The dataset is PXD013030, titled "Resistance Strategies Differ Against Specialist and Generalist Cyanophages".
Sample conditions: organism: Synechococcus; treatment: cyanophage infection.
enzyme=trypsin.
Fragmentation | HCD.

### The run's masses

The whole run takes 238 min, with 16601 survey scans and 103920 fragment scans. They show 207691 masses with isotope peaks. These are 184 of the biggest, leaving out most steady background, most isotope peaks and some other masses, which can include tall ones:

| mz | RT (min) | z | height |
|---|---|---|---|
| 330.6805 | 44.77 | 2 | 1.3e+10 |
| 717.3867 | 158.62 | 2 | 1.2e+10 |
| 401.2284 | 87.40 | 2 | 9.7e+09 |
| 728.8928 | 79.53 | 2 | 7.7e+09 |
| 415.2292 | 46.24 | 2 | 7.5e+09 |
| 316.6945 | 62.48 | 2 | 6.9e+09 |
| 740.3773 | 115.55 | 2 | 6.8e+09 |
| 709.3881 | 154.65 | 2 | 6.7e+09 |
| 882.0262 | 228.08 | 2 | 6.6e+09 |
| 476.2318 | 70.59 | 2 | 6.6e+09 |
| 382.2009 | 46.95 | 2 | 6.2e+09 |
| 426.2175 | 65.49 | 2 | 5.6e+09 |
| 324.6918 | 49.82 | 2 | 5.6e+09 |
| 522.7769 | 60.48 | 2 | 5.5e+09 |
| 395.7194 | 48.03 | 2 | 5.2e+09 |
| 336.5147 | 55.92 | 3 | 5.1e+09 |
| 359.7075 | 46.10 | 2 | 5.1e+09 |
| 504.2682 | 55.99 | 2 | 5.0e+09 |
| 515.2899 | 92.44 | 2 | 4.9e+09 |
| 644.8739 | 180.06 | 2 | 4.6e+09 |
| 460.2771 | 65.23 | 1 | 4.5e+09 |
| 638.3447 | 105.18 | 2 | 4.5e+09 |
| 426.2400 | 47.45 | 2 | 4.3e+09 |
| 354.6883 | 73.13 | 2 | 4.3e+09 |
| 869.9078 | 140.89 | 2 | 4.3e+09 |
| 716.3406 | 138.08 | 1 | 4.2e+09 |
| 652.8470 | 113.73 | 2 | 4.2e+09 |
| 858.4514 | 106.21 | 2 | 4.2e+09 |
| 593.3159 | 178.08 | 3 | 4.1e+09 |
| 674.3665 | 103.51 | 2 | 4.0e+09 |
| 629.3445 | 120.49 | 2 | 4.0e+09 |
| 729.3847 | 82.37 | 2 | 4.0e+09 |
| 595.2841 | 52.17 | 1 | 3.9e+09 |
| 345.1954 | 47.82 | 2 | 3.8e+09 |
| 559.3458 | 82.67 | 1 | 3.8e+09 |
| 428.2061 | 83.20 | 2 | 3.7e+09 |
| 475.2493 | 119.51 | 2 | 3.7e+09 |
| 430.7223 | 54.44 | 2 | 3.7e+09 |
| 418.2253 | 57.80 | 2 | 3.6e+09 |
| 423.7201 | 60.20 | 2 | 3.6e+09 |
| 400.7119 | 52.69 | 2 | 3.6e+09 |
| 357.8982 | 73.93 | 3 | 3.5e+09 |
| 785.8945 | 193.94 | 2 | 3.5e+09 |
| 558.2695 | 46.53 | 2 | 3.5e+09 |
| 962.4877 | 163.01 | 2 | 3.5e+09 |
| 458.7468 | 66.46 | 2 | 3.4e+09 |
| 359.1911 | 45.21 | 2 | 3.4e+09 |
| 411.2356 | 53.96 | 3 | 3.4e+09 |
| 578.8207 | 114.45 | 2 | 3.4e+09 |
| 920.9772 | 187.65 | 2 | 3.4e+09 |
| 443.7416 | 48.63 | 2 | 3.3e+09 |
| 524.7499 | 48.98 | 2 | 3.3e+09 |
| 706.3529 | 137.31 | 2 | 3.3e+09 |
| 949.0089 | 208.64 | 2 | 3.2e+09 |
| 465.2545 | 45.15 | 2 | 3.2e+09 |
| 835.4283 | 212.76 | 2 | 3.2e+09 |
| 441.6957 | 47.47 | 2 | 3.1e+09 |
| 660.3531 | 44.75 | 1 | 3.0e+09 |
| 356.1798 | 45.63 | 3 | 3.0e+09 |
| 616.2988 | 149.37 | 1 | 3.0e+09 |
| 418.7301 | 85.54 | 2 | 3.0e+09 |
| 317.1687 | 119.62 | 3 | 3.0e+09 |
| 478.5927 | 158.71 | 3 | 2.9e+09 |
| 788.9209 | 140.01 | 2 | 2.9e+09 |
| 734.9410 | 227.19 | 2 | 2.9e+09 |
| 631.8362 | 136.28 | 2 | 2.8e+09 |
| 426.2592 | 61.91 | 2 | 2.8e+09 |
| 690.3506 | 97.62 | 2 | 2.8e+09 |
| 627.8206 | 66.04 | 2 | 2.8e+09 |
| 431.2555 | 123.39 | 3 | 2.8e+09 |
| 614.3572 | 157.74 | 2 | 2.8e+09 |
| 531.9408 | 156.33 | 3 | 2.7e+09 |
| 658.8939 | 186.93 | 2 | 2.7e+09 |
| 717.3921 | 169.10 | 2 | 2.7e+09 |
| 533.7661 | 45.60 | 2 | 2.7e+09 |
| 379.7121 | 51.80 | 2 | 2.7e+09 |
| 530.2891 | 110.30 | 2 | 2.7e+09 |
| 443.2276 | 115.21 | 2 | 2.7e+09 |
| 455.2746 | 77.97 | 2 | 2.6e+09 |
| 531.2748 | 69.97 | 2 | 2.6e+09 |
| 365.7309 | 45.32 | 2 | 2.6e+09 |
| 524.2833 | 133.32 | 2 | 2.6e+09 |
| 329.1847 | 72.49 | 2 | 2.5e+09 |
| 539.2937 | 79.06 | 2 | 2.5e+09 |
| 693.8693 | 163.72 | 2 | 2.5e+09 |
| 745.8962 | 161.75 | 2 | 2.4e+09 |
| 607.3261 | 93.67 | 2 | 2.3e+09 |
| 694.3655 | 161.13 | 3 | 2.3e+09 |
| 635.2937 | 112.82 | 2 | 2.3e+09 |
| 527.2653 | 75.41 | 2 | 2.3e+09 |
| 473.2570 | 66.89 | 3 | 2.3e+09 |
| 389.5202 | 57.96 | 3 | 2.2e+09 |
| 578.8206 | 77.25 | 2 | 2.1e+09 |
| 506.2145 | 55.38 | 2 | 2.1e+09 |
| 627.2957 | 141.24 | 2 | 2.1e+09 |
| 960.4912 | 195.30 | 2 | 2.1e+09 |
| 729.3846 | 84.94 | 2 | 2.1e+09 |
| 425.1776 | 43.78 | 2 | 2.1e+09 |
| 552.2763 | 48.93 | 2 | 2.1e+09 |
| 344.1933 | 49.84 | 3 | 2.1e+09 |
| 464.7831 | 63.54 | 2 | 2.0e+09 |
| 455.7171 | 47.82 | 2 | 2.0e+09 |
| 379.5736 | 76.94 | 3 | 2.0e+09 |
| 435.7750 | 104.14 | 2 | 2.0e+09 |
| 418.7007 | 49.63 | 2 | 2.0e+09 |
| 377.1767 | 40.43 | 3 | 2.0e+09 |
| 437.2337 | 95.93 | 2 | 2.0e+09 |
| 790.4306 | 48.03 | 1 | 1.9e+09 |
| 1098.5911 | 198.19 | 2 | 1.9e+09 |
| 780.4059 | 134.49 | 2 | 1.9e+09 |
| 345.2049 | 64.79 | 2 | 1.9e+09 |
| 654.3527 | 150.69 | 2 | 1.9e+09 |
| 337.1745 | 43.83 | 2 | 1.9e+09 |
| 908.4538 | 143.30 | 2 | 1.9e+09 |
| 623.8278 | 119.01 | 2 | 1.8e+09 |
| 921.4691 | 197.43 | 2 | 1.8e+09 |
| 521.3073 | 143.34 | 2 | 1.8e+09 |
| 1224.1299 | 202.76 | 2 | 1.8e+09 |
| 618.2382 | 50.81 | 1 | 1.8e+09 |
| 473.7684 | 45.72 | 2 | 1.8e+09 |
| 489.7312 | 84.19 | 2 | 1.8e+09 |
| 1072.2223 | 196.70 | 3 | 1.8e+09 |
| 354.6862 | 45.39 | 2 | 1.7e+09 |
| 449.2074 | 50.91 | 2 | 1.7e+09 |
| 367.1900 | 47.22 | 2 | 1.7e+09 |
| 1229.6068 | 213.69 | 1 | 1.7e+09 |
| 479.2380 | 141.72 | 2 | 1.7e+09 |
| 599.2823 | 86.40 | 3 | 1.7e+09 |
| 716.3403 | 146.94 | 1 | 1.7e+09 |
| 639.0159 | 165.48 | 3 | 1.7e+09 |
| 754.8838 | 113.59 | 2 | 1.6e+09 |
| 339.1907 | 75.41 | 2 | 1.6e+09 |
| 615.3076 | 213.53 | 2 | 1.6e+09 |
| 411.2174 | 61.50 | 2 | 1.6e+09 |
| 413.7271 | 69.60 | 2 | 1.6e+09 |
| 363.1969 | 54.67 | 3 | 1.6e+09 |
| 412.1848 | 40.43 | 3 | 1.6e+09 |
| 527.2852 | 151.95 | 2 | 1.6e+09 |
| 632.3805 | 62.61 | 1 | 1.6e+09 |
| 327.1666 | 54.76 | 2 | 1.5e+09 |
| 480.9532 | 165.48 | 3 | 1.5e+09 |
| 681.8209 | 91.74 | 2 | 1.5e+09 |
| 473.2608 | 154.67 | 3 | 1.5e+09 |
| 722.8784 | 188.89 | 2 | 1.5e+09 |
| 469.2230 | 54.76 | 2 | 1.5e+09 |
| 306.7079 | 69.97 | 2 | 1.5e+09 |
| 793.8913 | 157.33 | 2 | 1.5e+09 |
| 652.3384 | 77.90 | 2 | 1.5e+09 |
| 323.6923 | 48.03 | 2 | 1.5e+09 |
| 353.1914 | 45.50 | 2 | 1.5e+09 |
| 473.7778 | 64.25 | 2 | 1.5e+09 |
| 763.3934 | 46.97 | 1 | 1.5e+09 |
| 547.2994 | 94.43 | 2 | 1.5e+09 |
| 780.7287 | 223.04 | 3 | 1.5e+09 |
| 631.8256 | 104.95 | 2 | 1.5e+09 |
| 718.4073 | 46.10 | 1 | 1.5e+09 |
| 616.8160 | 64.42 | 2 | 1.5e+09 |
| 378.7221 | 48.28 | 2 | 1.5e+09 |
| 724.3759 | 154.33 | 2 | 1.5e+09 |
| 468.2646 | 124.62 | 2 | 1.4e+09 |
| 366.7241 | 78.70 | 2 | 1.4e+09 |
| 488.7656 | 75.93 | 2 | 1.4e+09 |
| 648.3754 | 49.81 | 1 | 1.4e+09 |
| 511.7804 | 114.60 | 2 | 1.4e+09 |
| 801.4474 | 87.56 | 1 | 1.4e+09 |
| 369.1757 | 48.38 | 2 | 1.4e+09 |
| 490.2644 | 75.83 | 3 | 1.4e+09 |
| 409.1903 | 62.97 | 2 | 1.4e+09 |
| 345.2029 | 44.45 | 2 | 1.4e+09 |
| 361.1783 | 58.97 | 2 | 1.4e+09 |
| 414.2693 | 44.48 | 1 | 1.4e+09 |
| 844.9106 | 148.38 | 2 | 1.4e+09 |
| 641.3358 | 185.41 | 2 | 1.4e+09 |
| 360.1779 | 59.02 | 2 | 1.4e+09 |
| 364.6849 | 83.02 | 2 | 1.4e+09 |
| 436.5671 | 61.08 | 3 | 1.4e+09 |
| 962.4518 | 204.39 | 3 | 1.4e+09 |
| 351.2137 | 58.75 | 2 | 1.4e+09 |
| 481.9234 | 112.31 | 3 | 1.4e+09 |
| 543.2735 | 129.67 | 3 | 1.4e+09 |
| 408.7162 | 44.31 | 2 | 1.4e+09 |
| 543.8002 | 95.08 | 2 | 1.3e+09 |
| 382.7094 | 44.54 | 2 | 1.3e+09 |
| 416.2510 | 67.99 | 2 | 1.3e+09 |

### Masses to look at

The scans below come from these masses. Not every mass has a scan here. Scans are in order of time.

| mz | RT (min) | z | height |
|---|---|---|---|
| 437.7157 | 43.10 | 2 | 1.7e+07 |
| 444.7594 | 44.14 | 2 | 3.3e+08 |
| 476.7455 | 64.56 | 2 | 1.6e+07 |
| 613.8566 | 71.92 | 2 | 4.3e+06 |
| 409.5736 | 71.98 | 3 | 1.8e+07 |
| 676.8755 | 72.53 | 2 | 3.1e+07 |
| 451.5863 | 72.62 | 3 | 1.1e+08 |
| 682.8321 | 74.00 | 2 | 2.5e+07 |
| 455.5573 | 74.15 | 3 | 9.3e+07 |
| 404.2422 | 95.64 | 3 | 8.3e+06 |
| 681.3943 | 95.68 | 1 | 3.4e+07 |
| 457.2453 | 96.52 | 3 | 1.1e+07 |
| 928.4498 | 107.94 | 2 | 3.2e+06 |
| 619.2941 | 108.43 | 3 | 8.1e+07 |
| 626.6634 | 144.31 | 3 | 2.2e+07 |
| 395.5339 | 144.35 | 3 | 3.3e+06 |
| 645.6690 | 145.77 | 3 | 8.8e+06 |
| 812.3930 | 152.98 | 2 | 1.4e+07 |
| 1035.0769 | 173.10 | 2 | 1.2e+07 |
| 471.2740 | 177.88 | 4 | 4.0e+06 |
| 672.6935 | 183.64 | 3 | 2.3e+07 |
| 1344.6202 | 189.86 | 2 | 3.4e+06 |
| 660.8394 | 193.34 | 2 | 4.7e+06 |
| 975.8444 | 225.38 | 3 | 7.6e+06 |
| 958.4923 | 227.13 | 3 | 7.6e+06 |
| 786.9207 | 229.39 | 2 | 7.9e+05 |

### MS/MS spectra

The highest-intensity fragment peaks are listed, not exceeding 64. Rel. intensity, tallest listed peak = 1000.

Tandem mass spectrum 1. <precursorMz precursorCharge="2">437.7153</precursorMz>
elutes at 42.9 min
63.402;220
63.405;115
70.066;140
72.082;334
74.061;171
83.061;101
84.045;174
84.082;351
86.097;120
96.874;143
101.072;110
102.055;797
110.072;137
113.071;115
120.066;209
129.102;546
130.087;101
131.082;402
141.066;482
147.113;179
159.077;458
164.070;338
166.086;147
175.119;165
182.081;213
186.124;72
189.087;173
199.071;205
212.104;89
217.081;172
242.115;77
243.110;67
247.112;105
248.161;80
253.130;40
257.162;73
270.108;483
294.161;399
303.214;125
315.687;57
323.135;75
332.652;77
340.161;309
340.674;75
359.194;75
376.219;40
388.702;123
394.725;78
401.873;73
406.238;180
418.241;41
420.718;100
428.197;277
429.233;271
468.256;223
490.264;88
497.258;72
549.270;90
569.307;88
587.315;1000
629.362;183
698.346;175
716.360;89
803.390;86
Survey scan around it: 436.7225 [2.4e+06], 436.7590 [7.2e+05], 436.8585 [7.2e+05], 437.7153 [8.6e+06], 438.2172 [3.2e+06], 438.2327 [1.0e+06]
Ranked matches:
  ASEPNQKT, highly likely
Peak assignments: {"imm(P)": 70.066, "imm(T)": 74.061, "imm(E-18)": 84.045, "imm(K-17)": 84.082, "imm(Q)": 101.072, "y1-18": 102.055, "y1": 120.066, "a2": 131.082, "b2-18": 141.066, "b2": 159.077, "internal SE-28": 189.087, "internal SE-18": 199.071, "internal PN": 212.104, "internal SE": 217.081, "internal NQ": 243.110, "y2": 248.161, "internal QK": 257.162, "b3-18": 270.108, "y5^2+": 294.161, "internal PNQ": 340.161, "y3-17": 359.194, "y3": 376.219, "internal PNQK": 468.256, "y4": 490.264, "y5-18": 569.307, "y5": 587.315, "y6-18": 698.346, "y6": 716.360, "y7": 803.390}

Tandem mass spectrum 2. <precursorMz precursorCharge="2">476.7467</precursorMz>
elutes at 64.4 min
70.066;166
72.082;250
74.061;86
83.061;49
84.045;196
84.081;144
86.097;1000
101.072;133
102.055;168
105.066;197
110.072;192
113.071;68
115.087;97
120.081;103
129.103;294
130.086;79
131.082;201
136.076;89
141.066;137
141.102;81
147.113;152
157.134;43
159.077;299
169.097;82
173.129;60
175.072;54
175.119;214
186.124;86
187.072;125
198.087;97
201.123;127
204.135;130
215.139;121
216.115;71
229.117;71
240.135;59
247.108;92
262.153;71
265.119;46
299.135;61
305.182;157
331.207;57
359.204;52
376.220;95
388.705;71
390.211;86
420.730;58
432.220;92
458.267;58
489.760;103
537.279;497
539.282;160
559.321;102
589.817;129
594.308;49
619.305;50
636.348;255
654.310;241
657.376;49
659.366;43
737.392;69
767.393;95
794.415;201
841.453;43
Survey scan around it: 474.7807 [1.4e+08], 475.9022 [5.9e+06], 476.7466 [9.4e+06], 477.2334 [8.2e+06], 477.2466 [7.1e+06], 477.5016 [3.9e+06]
Ranked matches:
  ASGTVFQSR, almost certain
Peak assignments: {"imm(V)": 72.082, "imm(T)": 74.061, "imm(Q-17)": 84.045, "imm(Q)": 101.072, "imm(F)": 120.081, "a2": 131.082, "b2-18": 141.066, "b2": 159.077, "y1": 175.119, "b3-18": 198.087, "y2": 262.153, "b4-18": 299.135, "y7-18^2+": 388.705, "y3": 390.211, "y8-18^2+": 432.220, "y4": 537.279, "y5": 636.348, "y6": 737.392, "y7": 794.415}

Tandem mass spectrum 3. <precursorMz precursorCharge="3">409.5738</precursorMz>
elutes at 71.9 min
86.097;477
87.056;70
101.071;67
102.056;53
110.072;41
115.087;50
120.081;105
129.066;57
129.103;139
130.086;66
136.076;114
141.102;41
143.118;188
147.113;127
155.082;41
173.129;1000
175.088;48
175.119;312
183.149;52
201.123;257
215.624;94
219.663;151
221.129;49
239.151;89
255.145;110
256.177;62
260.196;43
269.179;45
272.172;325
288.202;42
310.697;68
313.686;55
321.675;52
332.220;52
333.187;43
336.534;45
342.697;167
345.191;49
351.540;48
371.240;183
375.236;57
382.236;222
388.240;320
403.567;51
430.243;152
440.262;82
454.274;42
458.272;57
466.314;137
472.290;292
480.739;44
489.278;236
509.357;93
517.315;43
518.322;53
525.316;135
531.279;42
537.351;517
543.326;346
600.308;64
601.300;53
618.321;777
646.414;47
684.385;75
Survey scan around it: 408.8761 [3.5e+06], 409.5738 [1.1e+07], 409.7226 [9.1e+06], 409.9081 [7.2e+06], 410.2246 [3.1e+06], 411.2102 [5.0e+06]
Ranked matches:
  VRPIAM(ox)ATVPR, almost certain
Peak assignments: {"imm(L/I)": 86.097, "y1": 175.119, "b2-17": 239.151, "y2-17": 255.145, "b2": 256.177, "b5^2+": 269.179, "y2": 272.172, "b6^2+": 342.697, "y3": 371.240, "p-64^3+": 388.240, "p-18^3+": 403.567, "y4-18": 454.274, "b4": 466.314, "y4": 472.290, "a5": 509.357, "y5-18": 525.316, "b5": 537.351, "y5": 543.326, "internal PIAM(ox)AT": 601.300, "b6": 684.385}

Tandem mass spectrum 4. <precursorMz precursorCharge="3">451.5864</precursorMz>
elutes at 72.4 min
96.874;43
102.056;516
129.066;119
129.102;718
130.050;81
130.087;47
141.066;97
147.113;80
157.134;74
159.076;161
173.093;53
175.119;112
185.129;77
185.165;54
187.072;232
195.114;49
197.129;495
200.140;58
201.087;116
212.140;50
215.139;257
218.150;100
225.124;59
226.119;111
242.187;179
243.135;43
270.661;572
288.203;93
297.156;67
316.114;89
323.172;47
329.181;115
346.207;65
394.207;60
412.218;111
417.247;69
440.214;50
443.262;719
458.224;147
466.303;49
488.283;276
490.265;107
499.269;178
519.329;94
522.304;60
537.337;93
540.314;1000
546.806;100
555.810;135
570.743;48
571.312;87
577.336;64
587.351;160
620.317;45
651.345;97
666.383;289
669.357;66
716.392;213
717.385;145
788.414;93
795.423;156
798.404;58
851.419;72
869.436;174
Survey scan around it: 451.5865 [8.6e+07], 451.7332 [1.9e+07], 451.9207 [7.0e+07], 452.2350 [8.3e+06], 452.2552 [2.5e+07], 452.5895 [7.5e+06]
Ranked matches:
  EILKAEEPPQAK, almost certain
Peak assignments: {"a1": 102.056, "y1-18": 129.102, "y1-17": 130.087, "y1": 147.113, "internal AE-28": 173.093, "internal PP": 195.114, "y2-18": 200.140, "internal AE": 201.087, "a2": 215.139, "y2": 218.150, "b2-18": 225.124, "internal PQ": 226.119, "internal LK": 242.187, "b2": 243.135, "y5^2+": 270.661, "internal PQA": 297.156, "internal PPQ": 323.172, "y3-17": 329.181, "y3": 346.207, "internal PPQA": 394.207, "y4": 443.262, "internal KAEE": 458.224, "b4-18": 466.303, "y9-18^2+": 490.265, "y9^2+": 499.269, "b5-18": 537.337, "y5": 540.314, "y10-18^2+": 546.806, "y10^2+": 555.810, "y6-18": 651.345, "b6-18": 666.383, "y6": 669.357, "b7-18": 795.423, "y7": 798.404, "y8-18": 851.419, "y8": 869.436}

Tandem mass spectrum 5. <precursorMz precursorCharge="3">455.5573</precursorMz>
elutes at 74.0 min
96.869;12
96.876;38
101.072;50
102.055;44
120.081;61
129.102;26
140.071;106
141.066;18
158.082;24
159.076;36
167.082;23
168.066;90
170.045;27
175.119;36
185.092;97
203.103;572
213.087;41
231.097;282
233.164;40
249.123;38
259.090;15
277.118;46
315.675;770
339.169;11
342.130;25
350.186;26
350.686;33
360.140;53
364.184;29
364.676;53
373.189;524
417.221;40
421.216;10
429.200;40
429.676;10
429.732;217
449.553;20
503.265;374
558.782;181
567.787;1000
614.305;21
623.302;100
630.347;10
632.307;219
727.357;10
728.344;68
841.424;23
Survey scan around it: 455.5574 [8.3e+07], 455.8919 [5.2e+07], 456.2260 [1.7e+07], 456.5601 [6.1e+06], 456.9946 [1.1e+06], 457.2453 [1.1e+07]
Ranked matches:
  TEEFLN(deam)GRGQGR, almost certain
Peak assignments: {"imm(Q)": 101.072, "imm(E)": 102.055, "imm(F)": 120.081, "y1": 175.119, "a2": 203.103, "b2-18": 213.087, "b2": 231.097, "internal EF-28": 249.123, "internal EF": 277.118, "y6^2+": 315.675, "b3-18": 342.130, "b3": 360.140, "y7-17^2+": 364.676, "y7^2+": 373.189, "y4": 417.221, "y8-17^2+": 421.216, "y8^2+": 429.732, "p-18^3+": 449.553, "y9^2+": 503.265, "y10-18^2+": 558.782, "y10^2+": 567.787, "y11-18^2+": 623.302, "y6": 630.347, "y11^2+": 632.307, "y7-17": 728.344, "y8-17": 841.424}

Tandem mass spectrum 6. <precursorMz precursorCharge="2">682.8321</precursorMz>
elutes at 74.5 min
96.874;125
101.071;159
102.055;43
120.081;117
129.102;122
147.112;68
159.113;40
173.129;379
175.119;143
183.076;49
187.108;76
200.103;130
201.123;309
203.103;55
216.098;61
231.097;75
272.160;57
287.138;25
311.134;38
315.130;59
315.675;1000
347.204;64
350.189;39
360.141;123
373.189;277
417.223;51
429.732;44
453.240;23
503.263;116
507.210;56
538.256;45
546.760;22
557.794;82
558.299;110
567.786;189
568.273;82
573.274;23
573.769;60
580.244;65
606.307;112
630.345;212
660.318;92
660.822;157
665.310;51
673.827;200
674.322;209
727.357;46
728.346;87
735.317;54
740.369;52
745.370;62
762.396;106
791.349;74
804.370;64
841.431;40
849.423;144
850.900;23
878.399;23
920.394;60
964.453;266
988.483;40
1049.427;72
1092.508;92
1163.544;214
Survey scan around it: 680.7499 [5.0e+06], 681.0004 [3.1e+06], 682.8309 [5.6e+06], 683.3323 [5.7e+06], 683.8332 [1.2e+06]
The same neutral mass as scan 5, in a different charge state and at about the same time. Recurring here: that scan's y1, y4, y6, y6^2+, y7^2+, y8^2+, y9^2+ and y10^2+.
Ranked matches:
  TEEFLN(deam)GRGQGR, almost certain
Peak assignments: {"imm(Q)": 101.071, "imm(E)": 102.055, "imm(F)": 120.081, "y1": 175.119, "a2": 203.103, "b2": 231.097, "y6^2+": 315.675, "b3": 360.141, "y7^2+": 373.189, "y4": 417.223, "y8^2+": 429.732, "y9^2+": 503.263, "b4": 507.210, "y10^2+": 567.786, "y6": 630.345, "p-18^2+": 673.827, "p-17^2+": 674.322, "y7-17": 728.346, "b6": 735.317, "y7": 745.370, "y8-17": 841.431}

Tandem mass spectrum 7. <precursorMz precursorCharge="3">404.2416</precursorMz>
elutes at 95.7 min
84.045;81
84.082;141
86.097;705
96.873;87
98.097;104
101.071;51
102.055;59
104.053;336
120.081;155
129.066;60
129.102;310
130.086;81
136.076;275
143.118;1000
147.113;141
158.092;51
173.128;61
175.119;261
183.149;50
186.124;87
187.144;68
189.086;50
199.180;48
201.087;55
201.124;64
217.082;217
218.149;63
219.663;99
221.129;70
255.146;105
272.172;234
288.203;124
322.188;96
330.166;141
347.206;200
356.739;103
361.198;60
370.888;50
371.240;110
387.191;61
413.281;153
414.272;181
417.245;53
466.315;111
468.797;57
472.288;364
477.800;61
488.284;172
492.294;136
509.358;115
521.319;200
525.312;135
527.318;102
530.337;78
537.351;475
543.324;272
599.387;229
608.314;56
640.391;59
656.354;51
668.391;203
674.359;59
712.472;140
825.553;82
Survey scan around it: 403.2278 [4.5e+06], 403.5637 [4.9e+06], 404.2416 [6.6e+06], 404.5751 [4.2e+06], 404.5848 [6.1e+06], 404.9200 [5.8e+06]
Compared with scan 3, this peptide measures about 16.00 Da lighter. Shared peaks include scan 3's b4, b5, y1, y2, y3, y4 and y5. Moved by the same mass: that scan's b6 to 668.391.
Ranked matches:
  VRPIAMATVPR, almost certain
Peak assignments: {"imm(L/I)": 86.097, "imm(M)": 104.053, "b2-17^2+": 120.081, "y1-17": 158.092, "y1": 175.119, "y3^2+": 186.124, "y2-17": 255.146, "y2": 272.172, "y3": 371.240, "b4": 466.315, "y4": 472.288, "a5": 509.358, "y5-18": 525.312, "b5": 537.351, "y5": 543.324, "y6-18": 656.354, "b6": 668.391}

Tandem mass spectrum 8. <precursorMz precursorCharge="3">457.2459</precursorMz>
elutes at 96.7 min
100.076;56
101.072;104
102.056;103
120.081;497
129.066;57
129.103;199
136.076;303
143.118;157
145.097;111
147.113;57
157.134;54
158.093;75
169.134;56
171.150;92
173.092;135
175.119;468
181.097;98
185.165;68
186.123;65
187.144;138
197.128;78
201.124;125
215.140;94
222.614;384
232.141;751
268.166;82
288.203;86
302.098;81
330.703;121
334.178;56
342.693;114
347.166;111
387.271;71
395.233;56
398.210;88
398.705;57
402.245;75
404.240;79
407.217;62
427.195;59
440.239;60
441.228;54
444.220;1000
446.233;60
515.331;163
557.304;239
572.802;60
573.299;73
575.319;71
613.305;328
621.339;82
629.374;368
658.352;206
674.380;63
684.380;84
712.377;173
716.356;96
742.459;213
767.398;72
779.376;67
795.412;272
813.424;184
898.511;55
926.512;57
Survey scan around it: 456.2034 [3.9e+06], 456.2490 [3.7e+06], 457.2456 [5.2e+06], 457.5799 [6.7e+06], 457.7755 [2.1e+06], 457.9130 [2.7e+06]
Ranked matches:
  GADRVNVTLPDGR, almost certain
Peak assignments: {"a2": 101.072, "b2": 129.066, "y1-17": 158.093, "y1": 175.119, "internal TL-28": 187.144, "internal TL-18": 197.128, "internal VT": 201.124, "internal TL": 215.140, "y4^2+": 222.614, "y2": 232.141, "y3": 347.166, "b8-18^2+": 398.210, "b8-17^2+": 398.705, "b8^2+": 407.217, "y4-17": 427.195, "y4": 444.220, "y5": 557.304, "b6": 613.305, "y11^2+": 621.339, "y6": 658.352, "a7": 684.380, "b7": 712.377, "b8-18": 795.412, "b8": 813.424, "a9": 898.511, "b9": 926.512}

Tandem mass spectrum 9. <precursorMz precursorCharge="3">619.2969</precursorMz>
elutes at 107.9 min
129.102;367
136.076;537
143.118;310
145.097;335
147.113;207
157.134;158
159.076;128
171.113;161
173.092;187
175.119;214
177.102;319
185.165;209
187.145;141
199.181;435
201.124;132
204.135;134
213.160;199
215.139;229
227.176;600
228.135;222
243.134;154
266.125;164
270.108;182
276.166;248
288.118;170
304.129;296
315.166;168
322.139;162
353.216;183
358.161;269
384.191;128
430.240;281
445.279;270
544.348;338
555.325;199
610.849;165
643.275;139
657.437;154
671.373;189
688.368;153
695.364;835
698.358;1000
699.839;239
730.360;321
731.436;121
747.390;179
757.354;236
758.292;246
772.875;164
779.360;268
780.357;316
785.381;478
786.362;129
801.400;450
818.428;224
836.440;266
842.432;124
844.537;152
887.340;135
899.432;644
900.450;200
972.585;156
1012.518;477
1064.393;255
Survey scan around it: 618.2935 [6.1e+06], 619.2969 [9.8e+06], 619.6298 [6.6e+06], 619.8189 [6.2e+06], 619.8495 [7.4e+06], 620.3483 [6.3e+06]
Ranked matches:
  TKLQEAINAEDYDAM(ox)K, highly likely
Peak assignments: {"y1-18": 129.102, "imm(Y)": 136.076, "y1": 147.113, "y5^2+": 322.139, "y5": 643.275, "b6": 671.373, "y6": 758.292, "b14-18^2+": 772.875, "y7": 887.340}

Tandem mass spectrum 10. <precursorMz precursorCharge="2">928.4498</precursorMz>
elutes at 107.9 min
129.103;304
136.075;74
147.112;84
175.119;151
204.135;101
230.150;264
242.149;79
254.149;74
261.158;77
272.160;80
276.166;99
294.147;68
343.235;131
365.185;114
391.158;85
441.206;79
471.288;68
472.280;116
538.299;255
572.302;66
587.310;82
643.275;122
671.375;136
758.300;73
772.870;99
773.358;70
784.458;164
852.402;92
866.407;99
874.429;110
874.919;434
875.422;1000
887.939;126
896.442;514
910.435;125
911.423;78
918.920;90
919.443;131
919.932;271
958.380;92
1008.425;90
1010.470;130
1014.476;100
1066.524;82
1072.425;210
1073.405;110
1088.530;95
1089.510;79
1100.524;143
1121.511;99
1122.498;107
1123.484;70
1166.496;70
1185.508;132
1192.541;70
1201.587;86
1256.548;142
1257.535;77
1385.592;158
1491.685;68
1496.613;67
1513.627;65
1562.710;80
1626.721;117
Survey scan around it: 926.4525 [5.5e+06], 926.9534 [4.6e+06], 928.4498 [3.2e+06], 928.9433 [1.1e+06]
Same neutral mass as scan 9, at another charge and at about the same time. Shared peaks include that scan's b6, y1, y5 and y6.
Ranked matches:
  TKLQEAINAEDYDAM(ox)K, highly likely
Peak assignments: {"y1-18": 129.103, "imm(Y)": 136.075, "y1": 147.112, "b2": 230.150, "y2": 294.147, "b3": 343.235, "y3": 365.185, "b4": 471.288, "y5": 643.275, "b6": 671.375, "y6": 758.300, "b14-18^2+": 772.870, "b14-17^2+": 773.358, "b7": 784.458, "p-64^2+": 896.442, "p-18^2+": 919.443, "p-17^2+": 919.932, "y8": 958.380, "y9-64": 1008.425, "y9": 1072.425, "y10-64": 1121.511, "y10": 1185.508, "y11-64": 1192.541, "y11": 1256.548, "y12": 1385.592, "b13": 1491.685, "y13-17": 1496.613, "y13": 1513.627, "b14": 1562.710, "y14": 1626.721}

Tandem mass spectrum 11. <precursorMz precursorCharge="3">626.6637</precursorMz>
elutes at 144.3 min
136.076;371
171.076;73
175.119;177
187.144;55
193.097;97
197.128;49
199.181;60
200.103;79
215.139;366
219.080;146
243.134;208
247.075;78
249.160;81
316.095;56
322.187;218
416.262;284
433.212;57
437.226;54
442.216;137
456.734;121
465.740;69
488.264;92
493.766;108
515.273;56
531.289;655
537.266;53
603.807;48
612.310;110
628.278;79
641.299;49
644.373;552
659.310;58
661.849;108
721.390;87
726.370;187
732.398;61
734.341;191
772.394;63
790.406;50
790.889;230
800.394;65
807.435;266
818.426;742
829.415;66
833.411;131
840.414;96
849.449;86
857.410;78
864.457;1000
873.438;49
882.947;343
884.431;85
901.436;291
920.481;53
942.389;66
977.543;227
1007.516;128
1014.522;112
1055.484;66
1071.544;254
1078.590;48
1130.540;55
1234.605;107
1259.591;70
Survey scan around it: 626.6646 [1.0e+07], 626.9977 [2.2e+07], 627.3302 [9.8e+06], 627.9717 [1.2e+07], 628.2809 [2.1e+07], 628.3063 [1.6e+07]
Ranked matches:
  LEGDRQTTLGYIDQLR, almost certain
Peak assignments: {"imm(Y)": 136.076, "y1": 175.119, "a2": 215.139, "b2": 243.134, "y3": 416.262, "b8-18^2+": 442.216, "y4": 531.289, "y5": 644.373, "y12^2+": 732.398, "a7": 772.394, "y6-17": 790.406, "b7": 800.394, "y6": 807.435, "y14^2+": 818.426, "y7": 864.457, "a8": 873.438, "y15^2+": 882.947, "b8": 901.436, "y8": 977.543, "b9": 1014.522, "b10": 1071.544, "y9": 1078.590, "b11": 1234.605}

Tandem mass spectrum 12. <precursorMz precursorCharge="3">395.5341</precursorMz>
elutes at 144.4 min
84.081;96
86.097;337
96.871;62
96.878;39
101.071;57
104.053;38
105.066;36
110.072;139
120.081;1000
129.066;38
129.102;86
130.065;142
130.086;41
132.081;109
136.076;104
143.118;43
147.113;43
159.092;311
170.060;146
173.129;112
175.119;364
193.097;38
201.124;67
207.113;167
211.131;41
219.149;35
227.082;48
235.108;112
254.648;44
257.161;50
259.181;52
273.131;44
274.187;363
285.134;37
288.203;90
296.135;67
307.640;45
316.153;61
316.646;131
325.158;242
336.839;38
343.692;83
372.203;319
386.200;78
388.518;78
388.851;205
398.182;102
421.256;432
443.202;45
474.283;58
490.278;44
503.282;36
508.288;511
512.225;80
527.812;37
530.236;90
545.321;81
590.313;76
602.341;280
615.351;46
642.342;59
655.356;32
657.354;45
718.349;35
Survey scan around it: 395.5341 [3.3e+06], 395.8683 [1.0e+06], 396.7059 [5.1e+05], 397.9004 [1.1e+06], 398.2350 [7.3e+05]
Ranked matches:
  GTHFSFSFVR, almost certain
Peak assignments: {"imm(H)": 110.072, "imm(F)": 120.081, "y1": 175.119, "internal FS-28": 207.113, "y3^2+": 211.131, "internal FS": 235.108, "y4^2+": 254.648, "y2-17": 257.161, "y2": 274.187, "internal HF": 285.134, "b3": 296.135, "y3": 421.256, "b4": 443.202, "y4-18": 490.278, "y4": 508.288, "b5-18": 512.225, "b5": 530.236, "y5": 655.356}

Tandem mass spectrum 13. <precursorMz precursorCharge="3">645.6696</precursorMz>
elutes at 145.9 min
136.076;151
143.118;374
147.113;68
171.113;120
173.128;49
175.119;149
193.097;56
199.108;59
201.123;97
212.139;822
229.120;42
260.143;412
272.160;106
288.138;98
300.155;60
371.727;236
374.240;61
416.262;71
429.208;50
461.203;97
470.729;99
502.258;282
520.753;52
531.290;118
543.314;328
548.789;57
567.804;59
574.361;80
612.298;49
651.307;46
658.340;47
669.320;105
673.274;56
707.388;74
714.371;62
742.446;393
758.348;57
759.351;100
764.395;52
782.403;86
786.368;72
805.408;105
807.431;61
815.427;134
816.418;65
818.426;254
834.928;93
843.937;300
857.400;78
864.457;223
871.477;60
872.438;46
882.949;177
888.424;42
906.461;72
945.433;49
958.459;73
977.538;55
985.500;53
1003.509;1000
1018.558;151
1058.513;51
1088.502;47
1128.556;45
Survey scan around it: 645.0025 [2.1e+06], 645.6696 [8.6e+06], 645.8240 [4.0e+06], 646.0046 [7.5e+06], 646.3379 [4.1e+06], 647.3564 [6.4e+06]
Compared with scan 11, the neutral mass is about 57.02 Da heavier. Recurring here: that scan's y1, y3, y4, y6, y7, y8, y14^2+ and y15^2+. Moved by the same mass: that scan's b2 to 300.155, b8 to 958.459, b10 to 1128.556.
Ranked matches:
  (cam)-LEGDRQTTLGYIDQLR, highly likely
Peak assignments: {"imm(Y)": 136.076, "a1": 143.118, "b1": 171.113, "y1": 175.119, "a2": 272.160, "b2": 300.155, "y3": 416.262, "b7^2+": 429.208, "b8-18^2+": 470.729, "y4": 531.290, "y6": 807.431, "y14^2+": 818.426, "y7": 864.457, "b15-17^2+": 872.438, "y15^2+": 882.949, "b8": 958.459, "y8": 977.538, "b10": 1128.556}

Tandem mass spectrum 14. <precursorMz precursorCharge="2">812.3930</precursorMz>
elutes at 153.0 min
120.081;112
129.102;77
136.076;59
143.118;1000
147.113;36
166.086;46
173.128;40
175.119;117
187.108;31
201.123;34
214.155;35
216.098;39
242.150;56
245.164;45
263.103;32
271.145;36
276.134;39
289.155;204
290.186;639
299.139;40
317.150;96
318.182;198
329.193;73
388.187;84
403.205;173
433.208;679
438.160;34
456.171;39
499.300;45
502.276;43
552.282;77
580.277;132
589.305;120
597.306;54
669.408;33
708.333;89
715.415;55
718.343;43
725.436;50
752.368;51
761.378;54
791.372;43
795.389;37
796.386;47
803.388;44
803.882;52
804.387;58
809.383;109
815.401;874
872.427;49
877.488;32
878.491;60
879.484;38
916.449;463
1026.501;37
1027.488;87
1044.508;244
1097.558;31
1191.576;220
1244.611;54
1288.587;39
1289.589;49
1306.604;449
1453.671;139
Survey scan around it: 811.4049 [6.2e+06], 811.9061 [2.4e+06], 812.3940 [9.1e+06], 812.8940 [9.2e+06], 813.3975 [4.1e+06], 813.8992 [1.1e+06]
Ranked matches:
  (cam)-IFDFQTPESVGGNR, more likely than not
Peak assignments: {"imm(F)": 120.081, "a1": 143.118, "y1": 175.119, "internal SV": 187.108, "internal FD": 263.103, "internal FQ": 276.134, "a2": 290.186, "b2": 318.182, "y4": 403.205, "b3": 433.208, "y5": 502.276, "a4": 552.282, "b4": 580.277, "y6": 589.305, "b5": 708.333, "y7": 718.343, "b6-18": 791.372, "p-18^2+": 803.388, "p-17^2+": 803.882, "p-17^2+ isotope": 804.387, "b6": 809.383, "y8": 815.401, "y9": 916.449, "y10-18": 1026.501, "y10-17": 1027.488, "y10": 1044.508, "y11": 1191.576, "y12-18": 1288.587, "y12-18 isotope": 1289.589, "y12": 1306.604, "y13": 1453.671}

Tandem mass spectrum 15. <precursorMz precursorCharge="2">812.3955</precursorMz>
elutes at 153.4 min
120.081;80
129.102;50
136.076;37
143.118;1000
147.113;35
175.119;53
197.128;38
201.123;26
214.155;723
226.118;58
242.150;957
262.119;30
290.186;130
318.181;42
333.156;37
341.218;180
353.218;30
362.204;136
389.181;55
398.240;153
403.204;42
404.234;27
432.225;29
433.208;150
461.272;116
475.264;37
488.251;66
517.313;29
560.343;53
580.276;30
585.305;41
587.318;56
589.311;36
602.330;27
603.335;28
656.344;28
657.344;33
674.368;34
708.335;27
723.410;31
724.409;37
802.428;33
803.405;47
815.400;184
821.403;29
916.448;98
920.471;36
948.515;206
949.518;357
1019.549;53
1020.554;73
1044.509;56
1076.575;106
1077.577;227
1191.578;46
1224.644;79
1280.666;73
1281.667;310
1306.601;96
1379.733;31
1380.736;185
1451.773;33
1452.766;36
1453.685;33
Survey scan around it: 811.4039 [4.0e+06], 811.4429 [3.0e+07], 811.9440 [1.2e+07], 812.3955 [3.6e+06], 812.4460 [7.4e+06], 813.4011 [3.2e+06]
Ranked matches:
  (cam)-IFDFQTPESVGGNR, more likely than not
Peak assignments: {"imm(F)": 120.081, "a1": 143.118, "y1": 175.119, "a2": 290.186, "b2": 318.181, "y4": 403.204, "b3": 433.208, "b4": 580.276, "y6": 589.311, "b5": 708.335, "y8": 815.400, "y9": 916.448, "y10": 1044.509, "y11": 1191.578, "y12": 1306.601}

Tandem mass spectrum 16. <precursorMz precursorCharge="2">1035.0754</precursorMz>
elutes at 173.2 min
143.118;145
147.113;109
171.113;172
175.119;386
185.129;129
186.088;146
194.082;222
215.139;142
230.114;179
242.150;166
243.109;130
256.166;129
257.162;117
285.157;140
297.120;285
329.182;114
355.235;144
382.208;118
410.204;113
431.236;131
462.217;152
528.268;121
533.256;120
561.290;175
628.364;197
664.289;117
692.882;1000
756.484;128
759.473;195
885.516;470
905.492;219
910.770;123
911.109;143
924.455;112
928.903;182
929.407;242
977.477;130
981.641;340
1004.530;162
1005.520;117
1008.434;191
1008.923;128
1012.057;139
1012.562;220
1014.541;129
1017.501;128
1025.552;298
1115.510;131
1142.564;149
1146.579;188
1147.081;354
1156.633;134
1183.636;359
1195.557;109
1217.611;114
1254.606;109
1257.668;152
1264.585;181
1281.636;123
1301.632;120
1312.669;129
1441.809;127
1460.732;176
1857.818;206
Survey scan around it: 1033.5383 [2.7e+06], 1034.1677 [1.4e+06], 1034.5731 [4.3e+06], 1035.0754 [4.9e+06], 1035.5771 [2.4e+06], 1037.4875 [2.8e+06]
Ranked matches: not identified

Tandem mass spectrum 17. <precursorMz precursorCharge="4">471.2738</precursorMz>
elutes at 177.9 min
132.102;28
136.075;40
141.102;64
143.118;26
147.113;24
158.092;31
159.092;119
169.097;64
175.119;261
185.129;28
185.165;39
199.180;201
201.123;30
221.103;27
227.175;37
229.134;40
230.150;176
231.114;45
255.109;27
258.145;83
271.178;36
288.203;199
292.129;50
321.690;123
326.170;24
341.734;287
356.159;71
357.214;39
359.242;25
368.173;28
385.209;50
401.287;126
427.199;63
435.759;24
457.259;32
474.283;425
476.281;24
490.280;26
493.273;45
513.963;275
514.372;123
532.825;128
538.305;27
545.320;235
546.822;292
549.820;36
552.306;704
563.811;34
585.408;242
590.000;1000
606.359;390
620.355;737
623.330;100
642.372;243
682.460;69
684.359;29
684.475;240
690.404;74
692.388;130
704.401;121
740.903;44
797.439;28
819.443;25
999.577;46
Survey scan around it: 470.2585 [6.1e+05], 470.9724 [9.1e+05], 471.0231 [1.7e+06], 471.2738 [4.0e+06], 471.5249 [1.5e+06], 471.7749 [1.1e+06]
Ranked matches:
  LIDRPMRPLFPAWLR picked at isotope +1, almost certain
Peak assignments: {"internal PA-28": 141.102, "y1-17": 158.092, "imm(W)": 159.092, "internal PA": 169.097, "y1": 175.119, "a2": 199.180, "b2": 227.175, "y3-17^2+": 229.134, "y2-17": 271.178, "y2": 288.203, "y5^2+": 321.690, "y3-17": 457.259, "y3": 474.283, "b8^2+": 490.280, "y12^3+": 513.963, "b9-17^2+": 538.305, "y4": 545.320, "b9^2+": 546.822, "y13^3+": 552.306, "y14^3+": 590.000, "b10^2+": 620.355, "y5": 642.372, "y11^2+": 692.388, "b12^2+": 704.401, "b13^2+": 797.439, "y13-17^2+": 819.443, "y8": 999.577}

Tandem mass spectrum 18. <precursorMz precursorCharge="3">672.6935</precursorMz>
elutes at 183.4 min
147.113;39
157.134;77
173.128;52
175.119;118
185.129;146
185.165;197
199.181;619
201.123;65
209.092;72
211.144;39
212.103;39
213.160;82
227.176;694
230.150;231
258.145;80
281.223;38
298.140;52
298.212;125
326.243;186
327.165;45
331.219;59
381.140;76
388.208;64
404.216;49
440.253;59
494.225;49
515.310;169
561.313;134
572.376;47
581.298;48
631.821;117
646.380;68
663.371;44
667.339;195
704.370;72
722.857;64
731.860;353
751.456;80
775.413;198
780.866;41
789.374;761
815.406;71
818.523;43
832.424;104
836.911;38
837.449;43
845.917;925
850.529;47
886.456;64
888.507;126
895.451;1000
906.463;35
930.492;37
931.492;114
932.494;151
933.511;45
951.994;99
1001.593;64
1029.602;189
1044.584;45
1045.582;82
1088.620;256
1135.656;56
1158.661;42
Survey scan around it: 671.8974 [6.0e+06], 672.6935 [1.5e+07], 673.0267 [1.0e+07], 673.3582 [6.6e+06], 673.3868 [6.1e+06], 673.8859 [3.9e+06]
Ranked matches:
  LLVLDEATSALDVDTERR, almost certain
Peak assignments: {"internal AL-28": 157.134, "y1": 175.119, "internal AL": 185.129, "internal LV-28": 185.165, "a2": 199.181, "internal LV": 213.160, "b2": 227.176, "b3": 326.243, "y2": 331.219, "y6^2+": 388.208, "y4": 561.313, "y10^2+": 581.298, "y11^2+": 631.821, "y12^2+": 667.339, "y13-18^2+": 722.857, "y13^2+": 731.860, "y6": 775.413, "y14-17^2+": 780.866, "y14^2+": 789.374, "y15-18^2+": 836.911, "y15^2+": 845.917, "y16^2+": 895.451, "y17^2+": 951.994}

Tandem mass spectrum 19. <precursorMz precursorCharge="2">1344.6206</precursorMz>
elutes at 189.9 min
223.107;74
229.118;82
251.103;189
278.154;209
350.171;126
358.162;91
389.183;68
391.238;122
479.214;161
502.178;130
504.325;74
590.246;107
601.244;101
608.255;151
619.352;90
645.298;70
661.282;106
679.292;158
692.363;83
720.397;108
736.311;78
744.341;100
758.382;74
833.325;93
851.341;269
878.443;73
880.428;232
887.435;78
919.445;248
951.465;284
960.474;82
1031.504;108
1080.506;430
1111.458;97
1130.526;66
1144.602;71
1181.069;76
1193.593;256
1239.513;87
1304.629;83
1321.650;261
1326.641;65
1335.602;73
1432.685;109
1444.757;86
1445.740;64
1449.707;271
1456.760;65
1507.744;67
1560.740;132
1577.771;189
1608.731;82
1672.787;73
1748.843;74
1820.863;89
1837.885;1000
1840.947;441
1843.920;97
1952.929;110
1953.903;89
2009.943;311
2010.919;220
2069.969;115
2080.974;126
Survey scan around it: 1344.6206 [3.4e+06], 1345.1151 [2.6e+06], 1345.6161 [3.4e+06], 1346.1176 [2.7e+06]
Ranked matches:
  SYVEEAGDPYQQQIEAC(cam)TDLIMK, almost certain
Peak assignments: {"a2": 223.107, "internal VE": 229.118, "b2": 251.103, "y2": 278.154, "b3": 350.171, "internal VEE": 358.162, "internal PYQ": 389.183, "y3": 391.238, "b4": 479.214, "y4": 504.325, "b5-18": 590.246, "b5": 608.255, "y5": 619.352, "internal PYQQQ": 645.298, "b6-18": 661.282, "b6": 679.292, "y6": 720.397, "b7": 736.311, "internal PYQQQI": 758.382, "b8-18": 833.325, "b8": 851.341, "y7": 880.428, "y15^2+": 919.445, "y8": 951.465, "y9": 1080.506, "b10": 1111.458, "y10": 1193.593, "b11": 1239.513, "y11-17": 1304.629, "y11": 1321.650, "p-18^2+": 1335.602, "y12-17": 1432.685, "y12": 1449.707, "y13-17": 1560.740, "y13": 1577.771, "b14": 1608.731, "y15-17": 1820.863, "y15": 1837.885, "y17": 2009.943, "y18": 2080.974}

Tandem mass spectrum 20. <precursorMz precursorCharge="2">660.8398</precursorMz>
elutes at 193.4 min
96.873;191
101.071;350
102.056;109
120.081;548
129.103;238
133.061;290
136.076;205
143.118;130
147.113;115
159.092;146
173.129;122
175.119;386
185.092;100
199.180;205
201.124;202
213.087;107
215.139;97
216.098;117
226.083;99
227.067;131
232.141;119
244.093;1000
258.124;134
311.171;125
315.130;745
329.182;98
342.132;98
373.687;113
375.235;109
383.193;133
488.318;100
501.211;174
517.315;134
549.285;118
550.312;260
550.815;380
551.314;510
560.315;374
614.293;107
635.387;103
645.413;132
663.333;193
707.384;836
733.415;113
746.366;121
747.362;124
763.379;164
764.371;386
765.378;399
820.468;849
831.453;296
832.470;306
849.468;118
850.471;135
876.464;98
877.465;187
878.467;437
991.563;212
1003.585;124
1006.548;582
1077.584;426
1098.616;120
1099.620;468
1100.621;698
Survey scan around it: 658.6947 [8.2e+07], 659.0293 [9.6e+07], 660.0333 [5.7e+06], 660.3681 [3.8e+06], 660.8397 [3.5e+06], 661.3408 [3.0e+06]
Ranked matches:
  DQAWLFSQLGR, almost certain
Peak assignments: {"imm(Q)": 101.071, "imm(F)": 120.081, "imm(W)": 159.092, "y1": 175.119, "a2": 216.098, "b2-18": 226.083, "b2-17": 227.067, "y2": 232.141, "b2": 244.093, "internal AW": 258.124, "internal SQL-18": 311.171, "b3": 315.130, "internal SQL": 329.182, "b4": 501.211, "y5": 560.315, "b5": 614.293, "y6": 707.384, "y7": 820.468, "y8": 1006.548, "y9": 1077.584}

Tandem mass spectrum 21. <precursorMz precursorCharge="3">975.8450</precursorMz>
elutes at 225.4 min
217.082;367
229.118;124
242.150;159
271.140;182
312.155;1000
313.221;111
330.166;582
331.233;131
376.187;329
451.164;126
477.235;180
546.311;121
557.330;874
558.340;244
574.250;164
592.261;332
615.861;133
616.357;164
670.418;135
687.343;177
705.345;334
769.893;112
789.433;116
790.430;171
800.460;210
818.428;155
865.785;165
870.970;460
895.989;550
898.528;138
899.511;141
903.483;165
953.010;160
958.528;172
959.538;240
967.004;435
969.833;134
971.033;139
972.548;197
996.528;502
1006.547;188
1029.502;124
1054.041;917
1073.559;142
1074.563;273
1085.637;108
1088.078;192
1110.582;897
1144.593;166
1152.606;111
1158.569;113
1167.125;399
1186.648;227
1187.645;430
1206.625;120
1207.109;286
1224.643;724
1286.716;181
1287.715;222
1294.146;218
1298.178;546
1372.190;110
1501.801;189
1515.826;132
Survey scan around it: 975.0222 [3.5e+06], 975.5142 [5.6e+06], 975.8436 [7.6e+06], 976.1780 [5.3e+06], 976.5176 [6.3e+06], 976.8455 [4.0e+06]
Ranked matches:
  DTLFDLLDSNPGYKDFGKEVIPEALK picked at isotope +1, highly likely
Peak assignments: {"b2": 217.082, "internal DL": 229.118, "b3-18": 312.155, "y3-18": 313.221, "b3": 330.166, "y3": 331.233, "internal LFD": 376.187, "b4": 477.235, "y5": 557.330, "b5-18": 574.250, "b5": 592.261, "y11^2+": 615.861, "y11^2+ isotope": 616.357, "y6": 670.418, "b6-18": 687.343, "b6": 705.345, "b7": 818.428, "y23^3+": 865.785, "y16^2+": 895.989, "y8": 898.528, "y24^3+": 903.483, "y17^2+": 953.010, "p-17^3+": 969.833, "y18^2+": 996.528, "y19^2+": 1054.041, "y20^2+": 1110.582, "y21^2+": 1167.125, "y22^2+": 1224.643, "y23^2+": 1298.178}

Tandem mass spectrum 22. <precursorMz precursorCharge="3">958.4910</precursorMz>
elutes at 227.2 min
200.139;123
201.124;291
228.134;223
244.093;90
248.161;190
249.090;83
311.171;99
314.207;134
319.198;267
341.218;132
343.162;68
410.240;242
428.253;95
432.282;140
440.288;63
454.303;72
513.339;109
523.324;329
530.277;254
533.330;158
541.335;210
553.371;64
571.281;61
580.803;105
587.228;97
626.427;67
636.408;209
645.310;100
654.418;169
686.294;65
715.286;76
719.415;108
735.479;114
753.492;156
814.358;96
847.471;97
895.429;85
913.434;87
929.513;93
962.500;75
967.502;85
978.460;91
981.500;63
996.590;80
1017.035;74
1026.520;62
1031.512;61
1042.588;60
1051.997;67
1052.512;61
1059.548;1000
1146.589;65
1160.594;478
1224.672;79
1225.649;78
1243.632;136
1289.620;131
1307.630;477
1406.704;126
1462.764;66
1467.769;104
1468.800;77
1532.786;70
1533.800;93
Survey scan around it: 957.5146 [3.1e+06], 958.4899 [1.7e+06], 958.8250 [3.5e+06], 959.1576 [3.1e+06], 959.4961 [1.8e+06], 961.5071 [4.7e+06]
Ranked matches:
  SILGGLLVQDLDDQVM(ox)TPDQWTLATK, almost certain
Peak assignments: {"internal VQ-28": 200.139, "b2": 201.124, "internal VQ": 228.134, "internal QD": 244.093, "y2": 248.161, "internal M(ox)T": 249.090, "b3": 314.207, "y3": 319.198, "internal LVQ": 341.218, "internal VQD": 343.162, "b5-18": 410.240, "b5": 428.253, "y4": 432.282, "internal LLVQ": 454.303, "a6": 513.339, "b6-18": 523.324, "y9^2+": 530.277, "y5": 533.330, "b6": 541.335, "y10^2+": 580.803, "a7": 626.427, "b7-18": 636.408, "y11-18^2+": 645.310, "b7": 654.418, "y6": 719.415, "b8-18": 735.479, "b8": 753.492, "y7": 847.471, "y8": 962.500, "y18-18^2+": 1051.997, "y9": 1059.548, "y10": 1160.594, "y11-64": 1243.632, "y11-18": 1289.620, "y11": 1307.630, "y12": 1406.704, "b14": 1467.769}

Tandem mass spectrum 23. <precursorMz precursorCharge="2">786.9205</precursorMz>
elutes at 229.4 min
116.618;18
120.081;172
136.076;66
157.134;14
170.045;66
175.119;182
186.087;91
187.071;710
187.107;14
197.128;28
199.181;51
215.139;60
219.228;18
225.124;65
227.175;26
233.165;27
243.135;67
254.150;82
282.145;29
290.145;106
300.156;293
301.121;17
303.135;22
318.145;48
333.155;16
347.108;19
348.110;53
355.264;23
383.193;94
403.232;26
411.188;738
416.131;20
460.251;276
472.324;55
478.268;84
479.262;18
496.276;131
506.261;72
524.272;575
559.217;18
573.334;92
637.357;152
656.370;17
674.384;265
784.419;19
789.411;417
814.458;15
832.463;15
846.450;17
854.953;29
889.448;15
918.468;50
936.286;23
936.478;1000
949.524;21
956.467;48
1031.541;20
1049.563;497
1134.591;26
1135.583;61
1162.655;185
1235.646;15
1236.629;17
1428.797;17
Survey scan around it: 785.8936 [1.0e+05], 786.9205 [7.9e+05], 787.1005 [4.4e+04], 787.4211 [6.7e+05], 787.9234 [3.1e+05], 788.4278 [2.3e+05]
Ranked matches:
  (pyro)-QLGELLFDTLGLDR, almost certain
Peak assignments: {"imm(F)": 120.081, "y1": 175.119, "internal GE": 187.071, "a2": 197.128, "internal LL-28": 199.181, "internal TL": 215.139, "b2": 225.124, "internal LL": 227.175, "internal EL": 243.135, "a3": 254.150, "b3": 282.145, "y2": 290.145, "internal LGE": 300.156, "a4": 383.193, "y3": 403.232, "b4": 411.188, "y4": 460.251, "a5": 496.276, "b5-18": 506.261, "b5": 524.272, "y5": 573.334, "b6": 637.357, "y6-18": 656.370, "y6": 674.384, "b7": 784.419, "y7": 789.411, "y8-18": 918.468, "y8": 936.478, "y9": 1049.563, "y10": 1162.655}

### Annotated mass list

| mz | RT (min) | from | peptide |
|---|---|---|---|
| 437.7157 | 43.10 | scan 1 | ASEPNQKT |
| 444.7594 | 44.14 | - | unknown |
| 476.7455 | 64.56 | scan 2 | ASGTVFQSR |
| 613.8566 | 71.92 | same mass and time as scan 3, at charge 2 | VRPIAM(ox)ATVPR |
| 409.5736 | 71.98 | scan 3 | VRPIAM(ox)ATVPR |
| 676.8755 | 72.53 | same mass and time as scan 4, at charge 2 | EILKAEEPPQAK |
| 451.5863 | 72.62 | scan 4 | EILKAEEPPQAK |
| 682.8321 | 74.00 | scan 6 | TEEFLN(deam)GRGQGR |
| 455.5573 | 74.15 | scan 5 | TEEFLN(deam)GRGQGR |
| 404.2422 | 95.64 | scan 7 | VRPIAMATVPR |
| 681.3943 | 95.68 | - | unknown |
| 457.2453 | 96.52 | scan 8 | GADRVNVTLPDGR |
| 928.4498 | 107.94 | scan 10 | TKLQEAINAEDYDAM(ox)K |
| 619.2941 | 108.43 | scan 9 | TKLQEAINAEDYDAM(ox)K |
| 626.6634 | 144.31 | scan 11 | LEGDRQTTLGYIDQLR |
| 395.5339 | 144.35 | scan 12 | GTHFSFSFVR |
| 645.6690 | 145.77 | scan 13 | (cam)-LEGDRQTTLGYIDQLR |
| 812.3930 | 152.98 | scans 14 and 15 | (cam)-IFDFQTPESVGGNR (uncertain) |
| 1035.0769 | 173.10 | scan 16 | unknown |
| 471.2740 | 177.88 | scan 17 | LIDRPMRPLFPAWLR picked at isotope +1 |
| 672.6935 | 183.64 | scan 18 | LLVLDEATSALDVDTERR |
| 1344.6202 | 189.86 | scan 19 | SYVEEAGDPYQQQIEAC(cam)TDLIMK |
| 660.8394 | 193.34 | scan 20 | DQAWLFSQLGR |
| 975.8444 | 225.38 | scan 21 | DTLFDLLDSNPGYKDFGKEVIPEALK picked at isotope +1 |
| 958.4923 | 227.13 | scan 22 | SILGGLLVQDLDDQVM(ox)TPDQWTLATK |
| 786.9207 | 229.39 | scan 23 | (pyro)-QLGELLFDTLGLDR |